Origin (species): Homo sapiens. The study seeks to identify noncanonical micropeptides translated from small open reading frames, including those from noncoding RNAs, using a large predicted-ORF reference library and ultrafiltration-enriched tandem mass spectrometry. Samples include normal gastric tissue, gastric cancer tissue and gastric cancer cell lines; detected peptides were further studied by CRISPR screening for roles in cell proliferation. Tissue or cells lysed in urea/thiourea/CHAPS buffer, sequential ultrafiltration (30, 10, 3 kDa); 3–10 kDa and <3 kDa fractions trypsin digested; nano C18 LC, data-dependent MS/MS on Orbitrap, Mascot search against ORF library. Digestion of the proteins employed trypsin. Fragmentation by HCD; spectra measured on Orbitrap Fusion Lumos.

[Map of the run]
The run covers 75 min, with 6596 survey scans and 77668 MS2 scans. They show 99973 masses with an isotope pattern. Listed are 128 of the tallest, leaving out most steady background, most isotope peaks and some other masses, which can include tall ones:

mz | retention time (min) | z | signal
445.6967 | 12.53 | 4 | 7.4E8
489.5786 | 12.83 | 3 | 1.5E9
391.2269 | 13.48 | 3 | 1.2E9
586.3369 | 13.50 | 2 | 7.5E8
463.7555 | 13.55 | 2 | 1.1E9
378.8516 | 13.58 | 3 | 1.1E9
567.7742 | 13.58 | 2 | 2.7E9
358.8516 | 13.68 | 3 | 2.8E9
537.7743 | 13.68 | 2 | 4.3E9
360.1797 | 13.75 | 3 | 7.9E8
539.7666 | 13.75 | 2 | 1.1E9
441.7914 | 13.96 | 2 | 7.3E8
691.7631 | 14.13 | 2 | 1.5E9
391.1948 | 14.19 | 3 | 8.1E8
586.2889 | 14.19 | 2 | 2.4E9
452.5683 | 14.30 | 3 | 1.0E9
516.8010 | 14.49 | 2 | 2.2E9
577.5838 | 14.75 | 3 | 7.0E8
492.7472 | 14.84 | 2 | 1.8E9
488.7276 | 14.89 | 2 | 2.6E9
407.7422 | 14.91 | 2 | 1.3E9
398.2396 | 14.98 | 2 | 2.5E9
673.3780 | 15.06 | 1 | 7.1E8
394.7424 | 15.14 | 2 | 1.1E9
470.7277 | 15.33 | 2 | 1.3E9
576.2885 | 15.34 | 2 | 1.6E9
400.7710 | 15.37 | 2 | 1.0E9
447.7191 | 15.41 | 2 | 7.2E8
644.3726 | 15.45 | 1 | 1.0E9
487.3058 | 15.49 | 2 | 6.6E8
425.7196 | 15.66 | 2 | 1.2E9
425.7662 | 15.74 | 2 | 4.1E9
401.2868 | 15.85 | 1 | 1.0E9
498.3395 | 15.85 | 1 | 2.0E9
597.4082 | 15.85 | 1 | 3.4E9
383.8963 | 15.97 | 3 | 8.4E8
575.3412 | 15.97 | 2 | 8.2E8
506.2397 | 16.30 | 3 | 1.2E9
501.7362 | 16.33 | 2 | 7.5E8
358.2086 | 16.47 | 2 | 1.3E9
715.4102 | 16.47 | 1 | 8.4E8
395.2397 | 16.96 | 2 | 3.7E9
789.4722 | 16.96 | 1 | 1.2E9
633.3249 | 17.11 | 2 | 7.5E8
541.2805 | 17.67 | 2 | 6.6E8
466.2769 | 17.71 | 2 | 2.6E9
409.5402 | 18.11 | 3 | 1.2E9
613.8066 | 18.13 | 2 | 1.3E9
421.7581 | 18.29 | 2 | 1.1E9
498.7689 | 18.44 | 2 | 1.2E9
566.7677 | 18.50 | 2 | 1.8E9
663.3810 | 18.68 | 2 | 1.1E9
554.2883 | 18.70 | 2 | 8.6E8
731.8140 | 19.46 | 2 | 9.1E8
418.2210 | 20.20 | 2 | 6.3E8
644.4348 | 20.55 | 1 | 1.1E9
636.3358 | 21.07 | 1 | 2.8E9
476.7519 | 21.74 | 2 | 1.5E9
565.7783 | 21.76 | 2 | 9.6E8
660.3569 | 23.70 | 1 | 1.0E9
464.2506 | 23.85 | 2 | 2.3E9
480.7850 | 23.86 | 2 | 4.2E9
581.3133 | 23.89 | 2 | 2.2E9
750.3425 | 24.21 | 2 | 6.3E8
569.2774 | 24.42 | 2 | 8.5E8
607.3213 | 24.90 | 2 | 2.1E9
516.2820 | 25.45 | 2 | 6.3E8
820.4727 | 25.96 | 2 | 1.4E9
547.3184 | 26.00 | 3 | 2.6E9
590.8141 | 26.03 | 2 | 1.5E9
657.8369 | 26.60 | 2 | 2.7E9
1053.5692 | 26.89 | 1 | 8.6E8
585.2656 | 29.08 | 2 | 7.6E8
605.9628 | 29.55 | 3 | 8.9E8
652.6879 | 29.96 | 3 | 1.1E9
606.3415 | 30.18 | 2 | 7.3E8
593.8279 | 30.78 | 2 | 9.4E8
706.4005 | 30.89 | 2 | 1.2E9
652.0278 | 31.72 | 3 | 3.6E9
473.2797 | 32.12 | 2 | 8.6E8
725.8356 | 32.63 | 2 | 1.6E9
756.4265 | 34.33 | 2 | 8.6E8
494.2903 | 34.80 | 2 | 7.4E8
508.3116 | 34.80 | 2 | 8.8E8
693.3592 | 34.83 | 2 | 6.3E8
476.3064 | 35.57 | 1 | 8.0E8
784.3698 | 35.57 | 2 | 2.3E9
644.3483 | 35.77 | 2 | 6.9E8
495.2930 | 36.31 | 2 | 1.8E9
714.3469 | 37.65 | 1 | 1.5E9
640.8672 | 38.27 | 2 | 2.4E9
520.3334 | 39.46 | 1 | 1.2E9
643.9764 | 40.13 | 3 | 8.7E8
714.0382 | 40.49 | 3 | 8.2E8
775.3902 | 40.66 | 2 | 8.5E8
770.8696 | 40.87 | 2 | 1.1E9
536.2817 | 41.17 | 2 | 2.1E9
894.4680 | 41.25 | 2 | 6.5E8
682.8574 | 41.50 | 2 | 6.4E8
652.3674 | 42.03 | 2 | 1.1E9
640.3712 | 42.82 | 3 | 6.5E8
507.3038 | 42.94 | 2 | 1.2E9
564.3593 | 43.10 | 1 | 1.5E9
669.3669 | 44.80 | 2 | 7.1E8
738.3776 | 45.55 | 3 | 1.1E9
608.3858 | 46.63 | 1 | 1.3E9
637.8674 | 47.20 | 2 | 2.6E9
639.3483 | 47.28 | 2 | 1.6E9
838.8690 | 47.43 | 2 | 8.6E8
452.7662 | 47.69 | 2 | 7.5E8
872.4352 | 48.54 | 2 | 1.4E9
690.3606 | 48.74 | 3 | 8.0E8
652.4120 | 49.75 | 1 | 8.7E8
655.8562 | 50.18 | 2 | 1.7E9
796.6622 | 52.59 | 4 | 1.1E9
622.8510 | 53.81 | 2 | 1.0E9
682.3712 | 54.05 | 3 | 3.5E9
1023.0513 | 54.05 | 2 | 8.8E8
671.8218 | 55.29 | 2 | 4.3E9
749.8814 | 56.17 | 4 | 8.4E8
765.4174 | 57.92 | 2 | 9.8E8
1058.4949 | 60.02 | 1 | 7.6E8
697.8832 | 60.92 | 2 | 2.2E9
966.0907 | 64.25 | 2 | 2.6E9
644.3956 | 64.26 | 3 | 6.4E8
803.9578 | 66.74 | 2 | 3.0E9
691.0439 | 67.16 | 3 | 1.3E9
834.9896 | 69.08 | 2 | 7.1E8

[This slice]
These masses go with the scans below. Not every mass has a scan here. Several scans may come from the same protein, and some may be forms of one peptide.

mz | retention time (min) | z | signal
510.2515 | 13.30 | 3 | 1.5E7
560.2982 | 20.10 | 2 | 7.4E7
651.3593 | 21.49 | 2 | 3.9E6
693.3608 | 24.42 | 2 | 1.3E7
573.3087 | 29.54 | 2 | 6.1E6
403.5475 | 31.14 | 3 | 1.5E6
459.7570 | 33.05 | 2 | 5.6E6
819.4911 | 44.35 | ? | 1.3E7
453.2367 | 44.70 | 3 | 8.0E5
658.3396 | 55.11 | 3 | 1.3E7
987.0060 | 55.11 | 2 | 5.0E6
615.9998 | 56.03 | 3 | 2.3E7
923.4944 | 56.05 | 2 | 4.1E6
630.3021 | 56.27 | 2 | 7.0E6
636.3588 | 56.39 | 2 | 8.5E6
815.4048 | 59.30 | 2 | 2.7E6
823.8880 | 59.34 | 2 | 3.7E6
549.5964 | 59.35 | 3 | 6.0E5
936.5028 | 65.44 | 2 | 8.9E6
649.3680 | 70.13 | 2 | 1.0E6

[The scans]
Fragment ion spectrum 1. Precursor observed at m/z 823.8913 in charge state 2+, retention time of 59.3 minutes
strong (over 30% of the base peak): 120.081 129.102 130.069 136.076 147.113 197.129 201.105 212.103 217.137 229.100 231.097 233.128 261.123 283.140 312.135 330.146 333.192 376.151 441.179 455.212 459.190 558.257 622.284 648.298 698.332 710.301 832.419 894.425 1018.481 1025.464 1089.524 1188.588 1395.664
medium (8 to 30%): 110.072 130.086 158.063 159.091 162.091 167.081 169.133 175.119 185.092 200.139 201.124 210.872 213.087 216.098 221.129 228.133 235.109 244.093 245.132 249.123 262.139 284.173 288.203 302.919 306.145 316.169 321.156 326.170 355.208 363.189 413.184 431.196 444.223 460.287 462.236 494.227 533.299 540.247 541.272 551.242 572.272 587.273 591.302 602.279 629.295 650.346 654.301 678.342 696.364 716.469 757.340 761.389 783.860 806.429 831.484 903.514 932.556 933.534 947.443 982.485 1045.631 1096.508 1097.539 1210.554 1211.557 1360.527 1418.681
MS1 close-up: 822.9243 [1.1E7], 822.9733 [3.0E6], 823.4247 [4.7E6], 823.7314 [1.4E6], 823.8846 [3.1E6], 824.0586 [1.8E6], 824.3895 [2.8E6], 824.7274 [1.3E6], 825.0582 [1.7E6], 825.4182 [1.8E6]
Fragment assignments:
147.113,y1 +K
333.192,y2 +W
462.236,y3 +E
648.298,y5 +GE
761.389,y6 +L
832.419,y7 +A
947.443,y8 +D
1018.481,y9 +A
1089.524,y10 +A
1188.588,y11 +V
1418.681,y13 +TE
158.063,b1 +(+26)-M
229.100,b2 +A
330.146,b3 +T
459.190,b4 +E
558.257,b5 +V
629.295,b6 +A
129.102,y1-18
130.086,y1-17
316.169,y2-17
444.223,y3-18
312.135,b3-18
441.179,b4-18
540.247,b5-18
130.069,a1
201.105,a2
431.196,a4
159.091,Imm-W
Proposed peptide: (+26)-MATEVAADALGEEWK
Estimated confidence: probable, 90%
Other contenders: none close

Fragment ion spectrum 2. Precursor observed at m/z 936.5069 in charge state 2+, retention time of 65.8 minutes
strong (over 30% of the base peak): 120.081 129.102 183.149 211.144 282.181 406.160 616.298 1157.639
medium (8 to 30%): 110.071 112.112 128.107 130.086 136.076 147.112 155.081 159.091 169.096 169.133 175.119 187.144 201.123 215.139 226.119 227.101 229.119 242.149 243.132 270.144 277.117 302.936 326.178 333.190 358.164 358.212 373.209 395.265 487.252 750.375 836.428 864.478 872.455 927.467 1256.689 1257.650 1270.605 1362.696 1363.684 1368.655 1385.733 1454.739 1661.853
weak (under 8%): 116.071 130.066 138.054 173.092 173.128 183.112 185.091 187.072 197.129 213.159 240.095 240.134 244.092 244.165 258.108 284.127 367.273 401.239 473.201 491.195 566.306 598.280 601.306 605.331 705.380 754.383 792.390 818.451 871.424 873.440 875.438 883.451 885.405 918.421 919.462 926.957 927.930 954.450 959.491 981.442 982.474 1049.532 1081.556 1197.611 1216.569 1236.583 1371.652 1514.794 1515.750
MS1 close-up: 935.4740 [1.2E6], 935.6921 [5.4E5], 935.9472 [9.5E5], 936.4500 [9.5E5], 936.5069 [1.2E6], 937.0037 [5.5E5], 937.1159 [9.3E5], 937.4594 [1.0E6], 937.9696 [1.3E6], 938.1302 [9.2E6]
Fragment assignments:
147.112,y1 +K
705.380,y6
818.451,y7 +L
1157.639,y10 +PEL
1256.689,y11 +V
1385.733,y12 +E
1514.794,y13 +E
1661.853,y14 +F
211.144,b2 +(+26)-AL
358.212,b3 +F
487.252,b4 +E
616.298,b5 +E
129.102,y1-18
130.086,y1-17
598.280,b5-18
183.149,a2
406.160,int FEE
120.081,Imm-F
Proposed peptide: (+26)-ALFEEVPELLTEAEKK
Estimated confidence: probable, 85%
Other contenders: something else (unlikely, 15%)

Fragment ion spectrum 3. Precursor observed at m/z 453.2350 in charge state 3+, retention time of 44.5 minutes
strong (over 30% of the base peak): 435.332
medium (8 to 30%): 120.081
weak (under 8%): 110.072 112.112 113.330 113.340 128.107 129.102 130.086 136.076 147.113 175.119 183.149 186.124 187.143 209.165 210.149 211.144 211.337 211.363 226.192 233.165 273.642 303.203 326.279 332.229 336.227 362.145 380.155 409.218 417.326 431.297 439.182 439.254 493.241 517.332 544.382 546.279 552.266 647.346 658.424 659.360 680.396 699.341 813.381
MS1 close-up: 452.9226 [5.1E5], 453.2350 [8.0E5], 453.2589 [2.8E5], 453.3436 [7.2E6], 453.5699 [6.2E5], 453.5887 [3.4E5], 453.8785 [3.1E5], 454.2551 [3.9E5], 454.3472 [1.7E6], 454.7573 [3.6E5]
Fragment assignments:
175.119,y1 +R
409.218,y3 +AY
546.279,y4 +H
273.642,y4^2
659.360,y5 +I
211.144,b2 +(+26)-LA
439.254,b4 +LD
699.341,b6 +ME
112.112,a1
183.149,a2
110.072,Imm-H
136.076,Imm-Y
Proposed peptide: (+26)-LALDMEIHAYR
Estimated confidence: possible, 40%
Other contenders: something else (possible, 60%)

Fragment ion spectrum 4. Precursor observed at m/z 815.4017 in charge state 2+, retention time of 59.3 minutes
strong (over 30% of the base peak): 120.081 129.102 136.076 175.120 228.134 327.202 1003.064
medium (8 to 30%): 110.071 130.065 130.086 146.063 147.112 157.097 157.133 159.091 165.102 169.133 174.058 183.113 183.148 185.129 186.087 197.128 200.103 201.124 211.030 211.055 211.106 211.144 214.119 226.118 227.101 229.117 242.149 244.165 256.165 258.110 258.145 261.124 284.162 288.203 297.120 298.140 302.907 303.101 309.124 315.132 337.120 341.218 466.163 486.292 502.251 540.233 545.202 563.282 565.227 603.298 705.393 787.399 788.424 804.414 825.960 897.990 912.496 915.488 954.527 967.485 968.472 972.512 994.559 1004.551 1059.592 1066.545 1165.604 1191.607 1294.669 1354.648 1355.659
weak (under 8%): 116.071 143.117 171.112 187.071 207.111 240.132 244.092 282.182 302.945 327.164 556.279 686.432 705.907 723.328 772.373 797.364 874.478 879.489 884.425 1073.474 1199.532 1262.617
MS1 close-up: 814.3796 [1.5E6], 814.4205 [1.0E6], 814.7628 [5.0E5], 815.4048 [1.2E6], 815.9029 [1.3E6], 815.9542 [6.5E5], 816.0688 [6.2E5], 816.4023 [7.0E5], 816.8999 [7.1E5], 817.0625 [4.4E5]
Fragment assignments:
147.112,y1 +K
486.292,y4 +PEL
915.488,y8
972.512,y9 +G
174.058,b1 +(ac)-M
303.101,b2 +E
545.202,b5 +ANG
129.102,y1-18
130.086,y1-17
146.063,a1
120.081,Imm-F
Proposed peptide: (ac)-MEANGLGPQGFPELK
Estimated confidence: probable, 90%
Other contenders: none close

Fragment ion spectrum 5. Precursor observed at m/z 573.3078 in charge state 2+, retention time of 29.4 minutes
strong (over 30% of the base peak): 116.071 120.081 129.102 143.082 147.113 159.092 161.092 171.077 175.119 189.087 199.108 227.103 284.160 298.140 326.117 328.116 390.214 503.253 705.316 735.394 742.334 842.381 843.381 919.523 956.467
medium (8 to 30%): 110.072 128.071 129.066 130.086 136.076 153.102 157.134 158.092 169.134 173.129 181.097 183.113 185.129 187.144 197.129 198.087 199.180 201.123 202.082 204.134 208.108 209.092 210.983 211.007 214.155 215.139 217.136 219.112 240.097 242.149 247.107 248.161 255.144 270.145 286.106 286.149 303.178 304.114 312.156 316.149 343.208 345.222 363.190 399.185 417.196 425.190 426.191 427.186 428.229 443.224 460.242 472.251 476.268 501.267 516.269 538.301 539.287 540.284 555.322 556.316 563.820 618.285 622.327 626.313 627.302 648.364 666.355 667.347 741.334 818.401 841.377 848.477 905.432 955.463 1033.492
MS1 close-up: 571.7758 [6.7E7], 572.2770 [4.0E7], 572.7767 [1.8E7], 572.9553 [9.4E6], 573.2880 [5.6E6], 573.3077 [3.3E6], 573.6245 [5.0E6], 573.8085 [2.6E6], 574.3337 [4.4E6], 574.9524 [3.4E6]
Fragment assignments:
147.113,y1 +K
363.190,y3 +SE
476.268,y4 +L
648.364,y6 +TA
735.394,y7 +S
848.477,y8 +L
919.523,y9 +A
227.103,b2 +(+26)-EA
298.140,b3 +A
129.102,y1-18
130.086,y1-17
209.092,b2-18
128.071,a1
199.108,a2
270.145,a3
Proposed peptide: (+26)-EAALSTALSEK
Estimated confidence: probable, 85%
Other contenders: something else (unlikely, 15%)

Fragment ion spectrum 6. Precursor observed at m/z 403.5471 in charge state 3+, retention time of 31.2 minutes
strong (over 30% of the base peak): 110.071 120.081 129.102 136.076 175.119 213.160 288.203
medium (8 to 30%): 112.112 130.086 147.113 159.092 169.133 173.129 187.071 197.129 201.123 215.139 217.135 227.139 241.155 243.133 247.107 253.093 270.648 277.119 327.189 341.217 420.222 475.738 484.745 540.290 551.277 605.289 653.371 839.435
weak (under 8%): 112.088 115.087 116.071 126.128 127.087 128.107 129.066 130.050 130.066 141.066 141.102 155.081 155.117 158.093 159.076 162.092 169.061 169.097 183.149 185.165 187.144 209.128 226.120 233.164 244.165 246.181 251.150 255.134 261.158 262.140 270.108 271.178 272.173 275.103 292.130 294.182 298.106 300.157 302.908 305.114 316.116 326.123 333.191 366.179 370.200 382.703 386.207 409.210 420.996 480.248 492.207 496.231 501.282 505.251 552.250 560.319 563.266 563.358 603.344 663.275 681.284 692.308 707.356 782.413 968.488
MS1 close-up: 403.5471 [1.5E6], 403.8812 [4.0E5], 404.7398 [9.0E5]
Fragment assignments:
175.119,y1 +R
288.203,y2 +L
540.290,y4 +HD
270.648,y4^2
653.371,y5 +L
327.189,y5^2
782.413,y6 +E
839.435,y7 +G
420.222,y7^2
968.488,y8 +E
484.745,y8^2
241.155,b2 +(+26)-TL
370.200,b3 +E
158.093,y1-17
271.178,y2-17
386.207,y3-17
382.703,y6-18^2
475.738,y8-18^2
409.210,b4-18
213.160,a2
298.106,int EGE-18
300.157,int LEG
316.116,int EGE
366.179,int LHD
110.071,Imm-H
112.088,Imm-R-17
Proposed peptide: (+26)-TLEGELHDLR
Estimated confidence: likely, 80%
Other contenders: something else (unlikely, 20%)

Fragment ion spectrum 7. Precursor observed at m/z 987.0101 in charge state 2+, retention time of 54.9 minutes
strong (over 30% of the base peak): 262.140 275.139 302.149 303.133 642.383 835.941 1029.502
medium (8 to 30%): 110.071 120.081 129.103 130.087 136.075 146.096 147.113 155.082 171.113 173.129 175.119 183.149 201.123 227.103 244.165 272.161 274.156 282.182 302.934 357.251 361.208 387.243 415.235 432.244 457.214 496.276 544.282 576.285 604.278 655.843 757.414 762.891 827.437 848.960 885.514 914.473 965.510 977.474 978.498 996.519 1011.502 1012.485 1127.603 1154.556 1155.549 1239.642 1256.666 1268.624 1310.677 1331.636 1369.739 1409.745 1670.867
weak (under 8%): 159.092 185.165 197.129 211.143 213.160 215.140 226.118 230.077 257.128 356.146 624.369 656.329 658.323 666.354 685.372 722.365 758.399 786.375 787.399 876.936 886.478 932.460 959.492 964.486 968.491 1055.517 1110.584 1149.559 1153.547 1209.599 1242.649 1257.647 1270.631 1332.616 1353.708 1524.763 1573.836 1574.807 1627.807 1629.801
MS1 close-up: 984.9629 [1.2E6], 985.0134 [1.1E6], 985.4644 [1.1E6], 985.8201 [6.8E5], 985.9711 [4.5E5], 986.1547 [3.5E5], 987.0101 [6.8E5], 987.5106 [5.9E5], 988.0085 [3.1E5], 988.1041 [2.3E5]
Fragment assignments:
147.113,y1 +K
262.140,y2 +D
361.208,y3 +V
432.244,y4 +A
642.383,y6 +PL
757.414,y7 +D
885.514,y8 +K
1127.603,y10 +NQ
1256.666,y11 +E
1369.739,y12 +L
685.372,y12^2
1573.836,y14 +GF
787.399,y14^2
1670.867,y15 +P
835.941,y15^2
303.133,b2 +(+26)-EF
457.214,b4 +PG
604.278,b5 +F
1331.636,b11
129.103,y1-18
130.087,y1-17
624.369,y6-18
996.519,y9-17
1110.584,y10-17
1239.642,y11-17
827.437,y15-17^2
1524.763,b13-17
275.139,a2
576.285,a5
978.498,precursor-17^2
155.082,int PG
171.113,int AV
183.149,int PL-28
211.143,int PL
282.182,int PLA
302.149,int FPG
415.235,int PGFL
496.276,int PLAVD
658.323,int PGFLEN
120.081,Imm-F
Proposed peptide: (+26)-EFPGFLENQKDPLAVDK
Estimated confidence: probable, 90%
Other contenders: none close

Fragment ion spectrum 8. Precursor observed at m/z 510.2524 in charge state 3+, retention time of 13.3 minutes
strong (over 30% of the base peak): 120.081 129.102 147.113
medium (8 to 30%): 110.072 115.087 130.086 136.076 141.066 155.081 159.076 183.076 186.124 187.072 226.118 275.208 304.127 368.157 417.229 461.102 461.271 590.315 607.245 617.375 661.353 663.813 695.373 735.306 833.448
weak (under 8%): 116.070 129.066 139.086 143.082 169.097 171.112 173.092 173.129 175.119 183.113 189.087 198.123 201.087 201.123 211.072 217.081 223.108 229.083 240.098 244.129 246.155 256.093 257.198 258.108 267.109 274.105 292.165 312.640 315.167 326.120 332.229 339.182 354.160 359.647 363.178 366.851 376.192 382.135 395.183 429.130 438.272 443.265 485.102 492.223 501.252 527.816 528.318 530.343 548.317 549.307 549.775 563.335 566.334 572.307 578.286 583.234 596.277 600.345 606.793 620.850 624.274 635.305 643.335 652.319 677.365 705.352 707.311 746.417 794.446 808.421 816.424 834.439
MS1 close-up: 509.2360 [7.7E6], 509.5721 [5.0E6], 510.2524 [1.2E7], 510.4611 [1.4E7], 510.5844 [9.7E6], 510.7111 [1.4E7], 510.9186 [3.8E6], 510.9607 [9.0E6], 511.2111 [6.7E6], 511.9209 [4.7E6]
Fragment assignments:
147.113,y1 +K
275.208,y2 +K
438.272,y3 +Y
566.334,y4 +Q
695.373,y5 +E
794.446,y6 +V
652.319,y10^2
226.118,b2 +(+26)-AQ
363.178,b3 +H
492.223,b4 +E
607.245,b5 +D
304.127,b5^2
735.306,b6 +Q
368.157,b6^2
129.102,y1-18
130.086,y1-17
257.198,y2-18
548.317,y4-18
549.307,y4-17
677.365,y5-18
339.182,y5-18^2
359.647,b6-17^2
198.123,a2
707.311,a6
382.135,int HED
110.072,Imm-H
136.076,Imm-Y
Proposed peptide: (+26)-AQHEDQVEQYKK
Estimated confidence: probable, 85%
Other contenders: something else (unlikely, 15%)

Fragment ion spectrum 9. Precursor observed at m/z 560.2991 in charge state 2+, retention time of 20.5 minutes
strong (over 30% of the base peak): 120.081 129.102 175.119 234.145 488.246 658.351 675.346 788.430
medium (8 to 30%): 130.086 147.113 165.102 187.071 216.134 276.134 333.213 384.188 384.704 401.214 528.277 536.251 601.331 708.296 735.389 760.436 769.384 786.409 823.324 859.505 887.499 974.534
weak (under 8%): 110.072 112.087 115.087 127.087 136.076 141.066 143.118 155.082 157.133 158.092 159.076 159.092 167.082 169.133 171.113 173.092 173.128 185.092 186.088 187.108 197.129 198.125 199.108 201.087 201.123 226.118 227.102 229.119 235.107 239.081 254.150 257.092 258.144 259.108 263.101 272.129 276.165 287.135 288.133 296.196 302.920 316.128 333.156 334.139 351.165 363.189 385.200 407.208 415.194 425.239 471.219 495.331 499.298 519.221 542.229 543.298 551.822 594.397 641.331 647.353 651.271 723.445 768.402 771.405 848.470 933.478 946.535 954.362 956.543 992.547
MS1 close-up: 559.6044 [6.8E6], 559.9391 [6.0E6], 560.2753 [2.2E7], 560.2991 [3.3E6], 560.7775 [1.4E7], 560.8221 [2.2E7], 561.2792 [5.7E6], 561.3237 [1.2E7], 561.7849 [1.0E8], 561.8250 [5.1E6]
Compared with scan 5, this peptide measures about 26.02 Da lighter. Recurring here: that scan's y1, y3, y7 and y8. Shifted by that mass: that scan's b2 to 201.087.
Fragment assignments:
147.113,y1 +K
363.189,y3 +SE
735.389,y7
848.470,y8 +L
201.087,b2 +EA
129.102,y1-18
130.086,y1-17
258.144,y2-18
173.092,a2
Proposed peptide: EAALSTALSEK
Estimated confidence: probable, 90%
Other contenders: none close
Probably mixed in: ADFQGISPER/2 at m/z 560.27, with y1 175.119, b2 187.071, b3 334.139, y3 401.214, y4 488.246, b5 519.221, y5 601.331, y6 658.351, y7 786.409, y8 933.478

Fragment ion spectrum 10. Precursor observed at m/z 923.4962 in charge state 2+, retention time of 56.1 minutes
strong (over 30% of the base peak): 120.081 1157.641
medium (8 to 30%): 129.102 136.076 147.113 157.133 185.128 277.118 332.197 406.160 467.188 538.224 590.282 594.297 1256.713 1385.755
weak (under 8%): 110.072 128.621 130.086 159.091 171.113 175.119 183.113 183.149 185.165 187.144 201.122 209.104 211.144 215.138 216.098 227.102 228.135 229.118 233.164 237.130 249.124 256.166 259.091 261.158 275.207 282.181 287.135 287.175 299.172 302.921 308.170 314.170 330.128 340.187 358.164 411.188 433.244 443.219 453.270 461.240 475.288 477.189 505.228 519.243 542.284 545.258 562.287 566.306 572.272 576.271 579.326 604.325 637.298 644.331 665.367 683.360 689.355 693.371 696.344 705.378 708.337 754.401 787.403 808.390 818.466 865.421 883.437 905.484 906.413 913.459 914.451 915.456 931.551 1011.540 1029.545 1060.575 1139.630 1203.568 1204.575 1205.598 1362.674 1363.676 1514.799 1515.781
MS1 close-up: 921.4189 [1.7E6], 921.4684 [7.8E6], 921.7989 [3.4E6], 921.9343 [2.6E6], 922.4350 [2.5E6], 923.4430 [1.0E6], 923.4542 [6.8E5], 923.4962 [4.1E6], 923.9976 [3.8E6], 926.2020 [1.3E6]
Relative to scan 2, this peptide measures about 26.02 Da lighter. Shared peaks include that scan's y1, y6, y7, y10, y11, y12 and y13. Moved by the same mass: that scan's b2 to 185.128, b3 to 332.197, b4 to 461.240, b5 to 590.282.
Fragment assignments:
147.113,y1 +K
275.207,y2 +K
475.288,y4 +AE
604.325,y5 +E
705.378,y6 +T
818.466,y7 +L
931.551,y8 +L
1060.575,y9 +E
1157.641,y10 +P
579.326,y10^2
1256.713,y11 +V
1385.755,y12 +E
693.371,y12^2
1514.799,y13 +E
185.128,b2 +AL
332.197,b3 +F
461.240,b4 +E
590.282,b5 +E
689.355,b6 +V
915.456,b8 +PE
129.102,y1-18
130.086,y1-17
1139.630,y10-18
572.272,b5-18
157.133,a2
433.244,a4
562.287,a5
187.144,int LT-28
201.122,int EV-28
215.138,int LT
227.102,int PE
229.118,int EV
233.164,int LF-28
249.124,int FE-28
259.091,int EE
261.158,int LF
277.118,int FE
330.128,int EAE
340.187,int PEL
358.164,int EEV
406.160,int FEE
453.270,int PELL
505.228,int FEEV
519.243,int LFEE
683.360,int PELLTE
120.081,Imm-F
Proposed peptide: ALFEEVPELLTEAEKK
Estimated confidence: confident, 99%
Other contenders: none close

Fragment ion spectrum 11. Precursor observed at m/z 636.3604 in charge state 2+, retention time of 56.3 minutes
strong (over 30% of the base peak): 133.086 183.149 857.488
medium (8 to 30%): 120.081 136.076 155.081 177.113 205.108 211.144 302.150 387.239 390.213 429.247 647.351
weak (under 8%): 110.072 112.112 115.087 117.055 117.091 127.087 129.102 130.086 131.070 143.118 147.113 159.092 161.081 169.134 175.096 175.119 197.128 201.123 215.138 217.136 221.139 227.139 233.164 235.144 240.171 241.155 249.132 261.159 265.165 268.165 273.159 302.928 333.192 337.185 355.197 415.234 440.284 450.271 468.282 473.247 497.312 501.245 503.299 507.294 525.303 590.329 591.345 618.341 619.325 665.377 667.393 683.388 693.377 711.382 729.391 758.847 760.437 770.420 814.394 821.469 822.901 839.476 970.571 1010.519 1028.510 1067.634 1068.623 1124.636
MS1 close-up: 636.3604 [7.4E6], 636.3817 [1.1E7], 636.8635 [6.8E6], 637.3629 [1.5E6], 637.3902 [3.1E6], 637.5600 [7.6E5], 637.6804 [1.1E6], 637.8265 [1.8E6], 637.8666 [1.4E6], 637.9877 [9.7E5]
Fragment assignments:
147.113,y1 +K
333.192,y2 +W
390.213,y3 +G
503.299,y4 +L
590.329,y5 +S
647.351,y6 +G
760.437,y7 +L
857.488,y8 +P
429.247,y8^2
970.571,y9 +I
1067.634,y10 +P
1124.636,y11 +G
302.150,b3 +FGP
415.234,b4 +I
129.102,y1-18
130.086,y1-17
839.476,y8-18
387.239,a4
268.165,int GPI
355.197,int PLGS
468.282,int PLGSL
525.303,int PLGSLG
120.081,Imm-F
159.092,Imm-W
Proposed peptide: FGPIPLGSLGWK
Estimated confidence: confident, 99%
Other contenders: none close

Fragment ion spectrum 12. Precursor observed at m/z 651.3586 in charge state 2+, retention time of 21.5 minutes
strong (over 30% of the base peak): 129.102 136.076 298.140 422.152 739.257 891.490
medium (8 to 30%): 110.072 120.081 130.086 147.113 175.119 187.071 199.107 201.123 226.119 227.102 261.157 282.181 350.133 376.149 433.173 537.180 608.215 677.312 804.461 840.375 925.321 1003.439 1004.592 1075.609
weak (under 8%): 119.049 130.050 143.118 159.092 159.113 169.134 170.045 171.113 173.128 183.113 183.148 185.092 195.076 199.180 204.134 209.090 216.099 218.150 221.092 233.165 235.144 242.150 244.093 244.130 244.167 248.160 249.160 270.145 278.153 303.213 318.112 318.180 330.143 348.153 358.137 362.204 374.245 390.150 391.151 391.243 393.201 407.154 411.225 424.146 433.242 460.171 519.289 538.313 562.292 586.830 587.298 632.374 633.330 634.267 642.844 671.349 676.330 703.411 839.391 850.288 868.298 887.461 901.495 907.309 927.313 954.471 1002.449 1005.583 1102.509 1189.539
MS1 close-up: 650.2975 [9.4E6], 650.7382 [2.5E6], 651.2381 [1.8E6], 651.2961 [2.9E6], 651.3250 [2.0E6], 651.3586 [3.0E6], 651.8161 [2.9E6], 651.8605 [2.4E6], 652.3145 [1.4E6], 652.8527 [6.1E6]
Relative to scan 5, the neutral mass is about 156.10 Da heavier. Recurring here: that scan's b2 and b3. Moved by the same mass: that scan's y1 to 303.213 (y2 here), y3 to 519.289 (y4 here), y4 to 632.374 (y5 here), y6 to 804.461 (y7 here), y7 to 891.490 (y8 here).
Fragment assignments:
175.119,y1 +R
303.213,y2 +K
519.289,y4 +SE
632.374,y5 +L
703.411,y6 +A
804.461,y7 +T
891.490,y8 +S
1075.609,y10 +AL
538.313,y10^2
227.102,b2 +(+26)-EA
298.140,b3 +A
411.225,b4 +L
209.090,b2-18
199.107,a2
270.145,a3
642.844,precursor-17^2
Proposed peptide: (+26)-EAALSTALSEKR
Estimated confidence: likely, 70%
Other contenders: something else (unlikely, 30%)

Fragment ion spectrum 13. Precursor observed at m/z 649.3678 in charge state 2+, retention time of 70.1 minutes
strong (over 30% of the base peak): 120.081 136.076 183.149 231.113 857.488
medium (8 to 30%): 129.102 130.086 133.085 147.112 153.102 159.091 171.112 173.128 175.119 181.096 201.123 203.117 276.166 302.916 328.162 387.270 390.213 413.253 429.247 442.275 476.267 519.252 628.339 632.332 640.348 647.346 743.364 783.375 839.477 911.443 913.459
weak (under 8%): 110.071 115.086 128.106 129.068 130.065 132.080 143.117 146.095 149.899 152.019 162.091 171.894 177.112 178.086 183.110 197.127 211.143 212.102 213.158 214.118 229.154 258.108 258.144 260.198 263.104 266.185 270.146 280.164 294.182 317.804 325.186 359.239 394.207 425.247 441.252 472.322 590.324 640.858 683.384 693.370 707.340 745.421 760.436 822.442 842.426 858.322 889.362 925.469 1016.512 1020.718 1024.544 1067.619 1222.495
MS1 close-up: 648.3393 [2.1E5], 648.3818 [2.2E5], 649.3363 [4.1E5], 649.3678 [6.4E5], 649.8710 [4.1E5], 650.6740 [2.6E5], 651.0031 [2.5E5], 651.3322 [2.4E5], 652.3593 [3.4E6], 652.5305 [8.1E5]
Against scan 11, the neutral mass is about 26.01 Da heavier. The peaks in common include that scan's y1, y3, y5, y6, y7, y8, y8^2 and y10. Shifted by that mass: that scan's b3 to 328.162, b4 to 441.252.
Fragment assignments:
147.112,y1 +K
390.213,y3 +GW
590.324,y5 +SL
647.346,y6 +G
760.436,y7 +L
857.488,y8 +P
429.247,y8^2
1067.619,y10 +PI
231.113,b2 +(+26)-FG
328.162,b3 +P
441.252,b4 +I
129.102,y1-18
130.086,y1-17
839.477,y8-18
146.095,a1
203.117,a2
413.253,a4
640.858,precursor-17^2
258.144,int LGS
120.081,Imm-F
159.091,Imm-W
Proposed peptide: (+26)-FGPIPLGSLGWK
Estimated confidence: probable, 85%
Other contenders: something else (unlikely, 15%)

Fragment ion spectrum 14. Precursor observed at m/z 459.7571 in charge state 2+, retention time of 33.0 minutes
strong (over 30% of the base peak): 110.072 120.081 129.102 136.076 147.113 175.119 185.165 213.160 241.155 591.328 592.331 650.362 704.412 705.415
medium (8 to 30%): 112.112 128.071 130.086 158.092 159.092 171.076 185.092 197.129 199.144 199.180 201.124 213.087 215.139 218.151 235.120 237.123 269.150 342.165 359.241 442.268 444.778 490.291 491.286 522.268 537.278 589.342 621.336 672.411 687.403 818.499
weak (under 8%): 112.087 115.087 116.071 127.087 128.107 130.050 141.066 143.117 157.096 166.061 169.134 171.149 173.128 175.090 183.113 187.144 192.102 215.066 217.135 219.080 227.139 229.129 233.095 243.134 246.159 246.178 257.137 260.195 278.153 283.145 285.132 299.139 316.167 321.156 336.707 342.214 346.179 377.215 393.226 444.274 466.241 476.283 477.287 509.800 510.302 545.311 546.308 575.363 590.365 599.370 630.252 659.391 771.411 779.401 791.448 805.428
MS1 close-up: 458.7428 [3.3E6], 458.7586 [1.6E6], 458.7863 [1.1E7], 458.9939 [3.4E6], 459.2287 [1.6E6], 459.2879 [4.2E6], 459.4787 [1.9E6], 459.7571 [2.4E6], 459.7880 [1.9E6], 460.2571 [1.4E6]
Fragment assignments:
175.119,y1 +R
246.159,y2 +A
393.226,y3 +F
522.268,y4 +E
621.336,y5 +V
791.448,y7 +GL
128.071,b1 +(+26)-T
185.092,b2 +G
158.092,y1-17
229.129,y2-17
157.096,a2
112.087,Imm-R-17
120.081,Imm-F
Proposed peptide: (+26)-TGLVEFAR
Estimated confidence: unlikely, 35%
Other contenders: something else (likely, 65%)

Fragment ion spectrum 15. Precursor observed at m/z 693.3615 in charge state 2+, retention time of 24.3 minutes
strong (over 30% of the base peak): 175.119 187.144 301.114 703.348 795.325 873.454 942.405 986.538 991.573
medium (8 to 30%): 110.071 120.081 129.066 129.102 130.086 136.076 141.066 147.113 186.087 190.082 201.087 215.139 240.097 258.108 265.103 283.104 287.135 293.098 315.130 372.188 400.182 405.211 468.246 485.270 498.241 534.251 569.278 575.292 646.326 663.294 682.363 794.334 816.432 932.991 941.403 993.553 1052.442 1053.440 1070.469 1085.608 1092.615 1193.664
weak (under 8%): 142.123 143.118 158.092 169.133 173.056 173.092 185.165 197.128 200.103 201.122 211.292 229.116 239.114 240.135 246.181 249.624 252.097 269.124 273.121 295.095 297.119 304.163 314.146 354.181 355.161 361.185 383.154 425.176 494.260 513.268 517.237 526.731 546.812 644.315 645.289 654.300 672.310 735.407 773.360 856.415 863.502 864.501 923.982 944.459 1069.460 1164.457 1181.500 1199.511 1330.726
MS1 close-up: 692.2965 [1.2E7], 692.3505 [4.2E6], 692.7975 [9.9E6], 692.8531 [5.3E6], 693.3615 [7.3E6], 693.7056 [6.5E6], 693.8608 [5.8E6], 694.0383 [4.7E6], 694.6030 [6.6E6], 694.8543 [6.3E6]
Fragment assignments:
175.119,y1 +R
575.292,y5
646.326,y6 +A
703.348,y7 +G
816.432,y8 +I
873.454,y9 +G
986.538,y10 +I
1085.608,y11 +V
173.056,b2 +N(deam)G
301.114,b3 +Q
400.182,b4 +V
513.268,b5 +I
158.092,y1-17
283.104,b3-18
383.154,b4-17
273.121,a3
372.188,a4
485.270,a5
186.087,int GAG
314.146,int GQQ
Proposed peptide: N(deam)GQVIGIGAGQQSR
Estimated confidence: confident, 99%
Other contenders: none close

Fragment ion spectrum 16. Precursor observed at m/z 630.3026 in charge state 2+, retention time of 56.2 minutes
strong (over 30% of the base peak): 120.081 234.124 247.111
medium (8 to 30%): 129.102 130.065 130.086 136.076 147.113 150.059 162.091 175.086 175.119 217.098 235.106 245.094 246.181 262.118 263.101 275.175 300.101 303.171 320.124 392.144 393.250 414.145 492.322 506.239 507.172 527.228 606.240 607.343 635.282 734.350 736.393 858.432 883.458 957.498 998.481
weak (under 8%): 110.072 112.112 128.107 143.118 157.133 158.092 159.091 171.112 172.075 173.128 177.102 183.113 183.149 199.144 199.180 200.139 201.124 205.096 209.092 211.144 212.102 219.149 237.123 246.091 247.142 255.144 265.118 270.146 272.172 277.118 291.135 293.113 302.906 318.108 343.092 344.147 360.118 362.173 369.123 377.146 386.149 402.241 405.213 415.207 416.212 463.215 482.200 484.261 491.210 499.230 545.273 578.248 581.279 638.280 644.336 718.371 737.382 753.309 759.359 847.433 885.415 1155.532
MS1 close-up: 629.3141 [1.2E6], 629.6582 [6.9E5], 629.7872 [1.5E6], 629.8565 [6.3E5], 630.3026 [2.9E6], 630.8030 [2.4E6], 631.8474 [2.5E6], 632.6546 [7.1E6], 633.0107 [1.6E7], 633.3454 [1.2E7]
Fragment assignments:
147.113,y1 +K
246.181,y2 +V
393.250,y3 +F
492.322,y4 +V
607.343,y5 +D
736.393,y6 +E
883.458,y7 +F
998.481,y8 +D
262.118,b2 +NF
377.146,b3 +D
129.102,y1-18
130.086,y1-17
718.371,y6-18
245.094,b2-17
360.118,b3-17
234.124,a2
344.147,int EDV
362.173,int DVF
392.144,int DFE
507.172,int DFED
120.081,Imm-F
Proposed peptide: NFDFEDVFVK
Estimated confidence: confident, 99%
Other contenders: none close

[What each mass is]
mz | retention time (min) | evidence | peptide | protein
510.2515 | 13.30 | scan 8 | (+26)-AQHEDQVEQYKK | LMNA
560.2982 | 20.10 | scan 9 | EAALSTALSEK | LMNA
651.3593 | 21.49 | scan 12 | (+26)-EAALSTALSEKR (uncertain) | LMNA, if the peptide is right
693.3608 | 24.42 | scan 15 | N(deam)GQVIGIGAGQQSR | ATIC
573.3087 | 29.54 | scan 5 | (+26)-EAALSTALSEK | LMNA
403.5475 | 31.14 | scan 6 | (+26)-TLEGELHDLR (uncertain) | LMNA, if the peptide is right
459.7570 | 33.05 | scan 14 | (+26)-TGLVEFAR (only a guess) | ATIC, if the peptide is right
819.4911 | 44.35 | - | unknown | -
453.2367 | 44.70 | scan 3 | (+26)-LALDMEIHAYR (only a guess) | LMNA, if the peptide is right
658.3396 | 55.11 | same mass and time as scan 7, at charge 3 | (+26)-EFPGFLENQKDPLAVDK | S100A10
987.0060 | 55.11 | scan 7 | (+26)-EFPGFLENQKDPLAVDK | S100A10
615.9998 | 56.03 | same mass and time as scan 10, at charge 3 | ALFEEVPELLTEAEKK | ATIC
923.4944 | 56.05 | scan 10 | ALFEEVPELLTEAEKK | ATIC
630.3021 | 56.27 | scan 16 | NFDFEDVFVK | NDUFA9
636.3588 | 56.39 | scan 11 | FGPIPLGSLGWK | NDUFA9
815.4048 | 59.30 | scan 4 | (ac)-MEANGLGPQGFPELK | UROD
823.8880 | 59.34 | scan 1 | (+26)-MATEVAADALGEEWK | RPS6
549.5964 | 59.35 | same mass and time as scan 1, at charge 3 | (+26)-MATEVAADALGEEWK | RPS6
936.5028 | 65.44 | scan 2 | (+26)-ALFEEVPELLTEAEKK | ATIC
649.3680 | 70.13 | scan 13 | (+26)-FGPIPLGSLGWK | NDUFA9

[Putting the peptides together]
- Scans 2, 10 and 15: 2 peptides of Bifunctional purine biosynthesis protein ATIC (ATIC, P31939). These scans cover residues 438-451 and 510-525 of its 592 residues. Scan 14 may belong here too.
- Scans 5, 8 and 9: 2 peptides of Prelamin-A/C (LMNA, P02545). These scans cover residues 145-155 and 250-261 of its 664 residues. Scans 3, 6 and 12 may belong here too.
- Scans 11, 13 and 16: 2 peptides of NADH dehydrogenase [ubiquinone] 1 alpha subcomplex subunit 9, mitochondrial (NDUFA9, Q16795). These scans cover residues 138-147 and 223-234 of its 377 residues.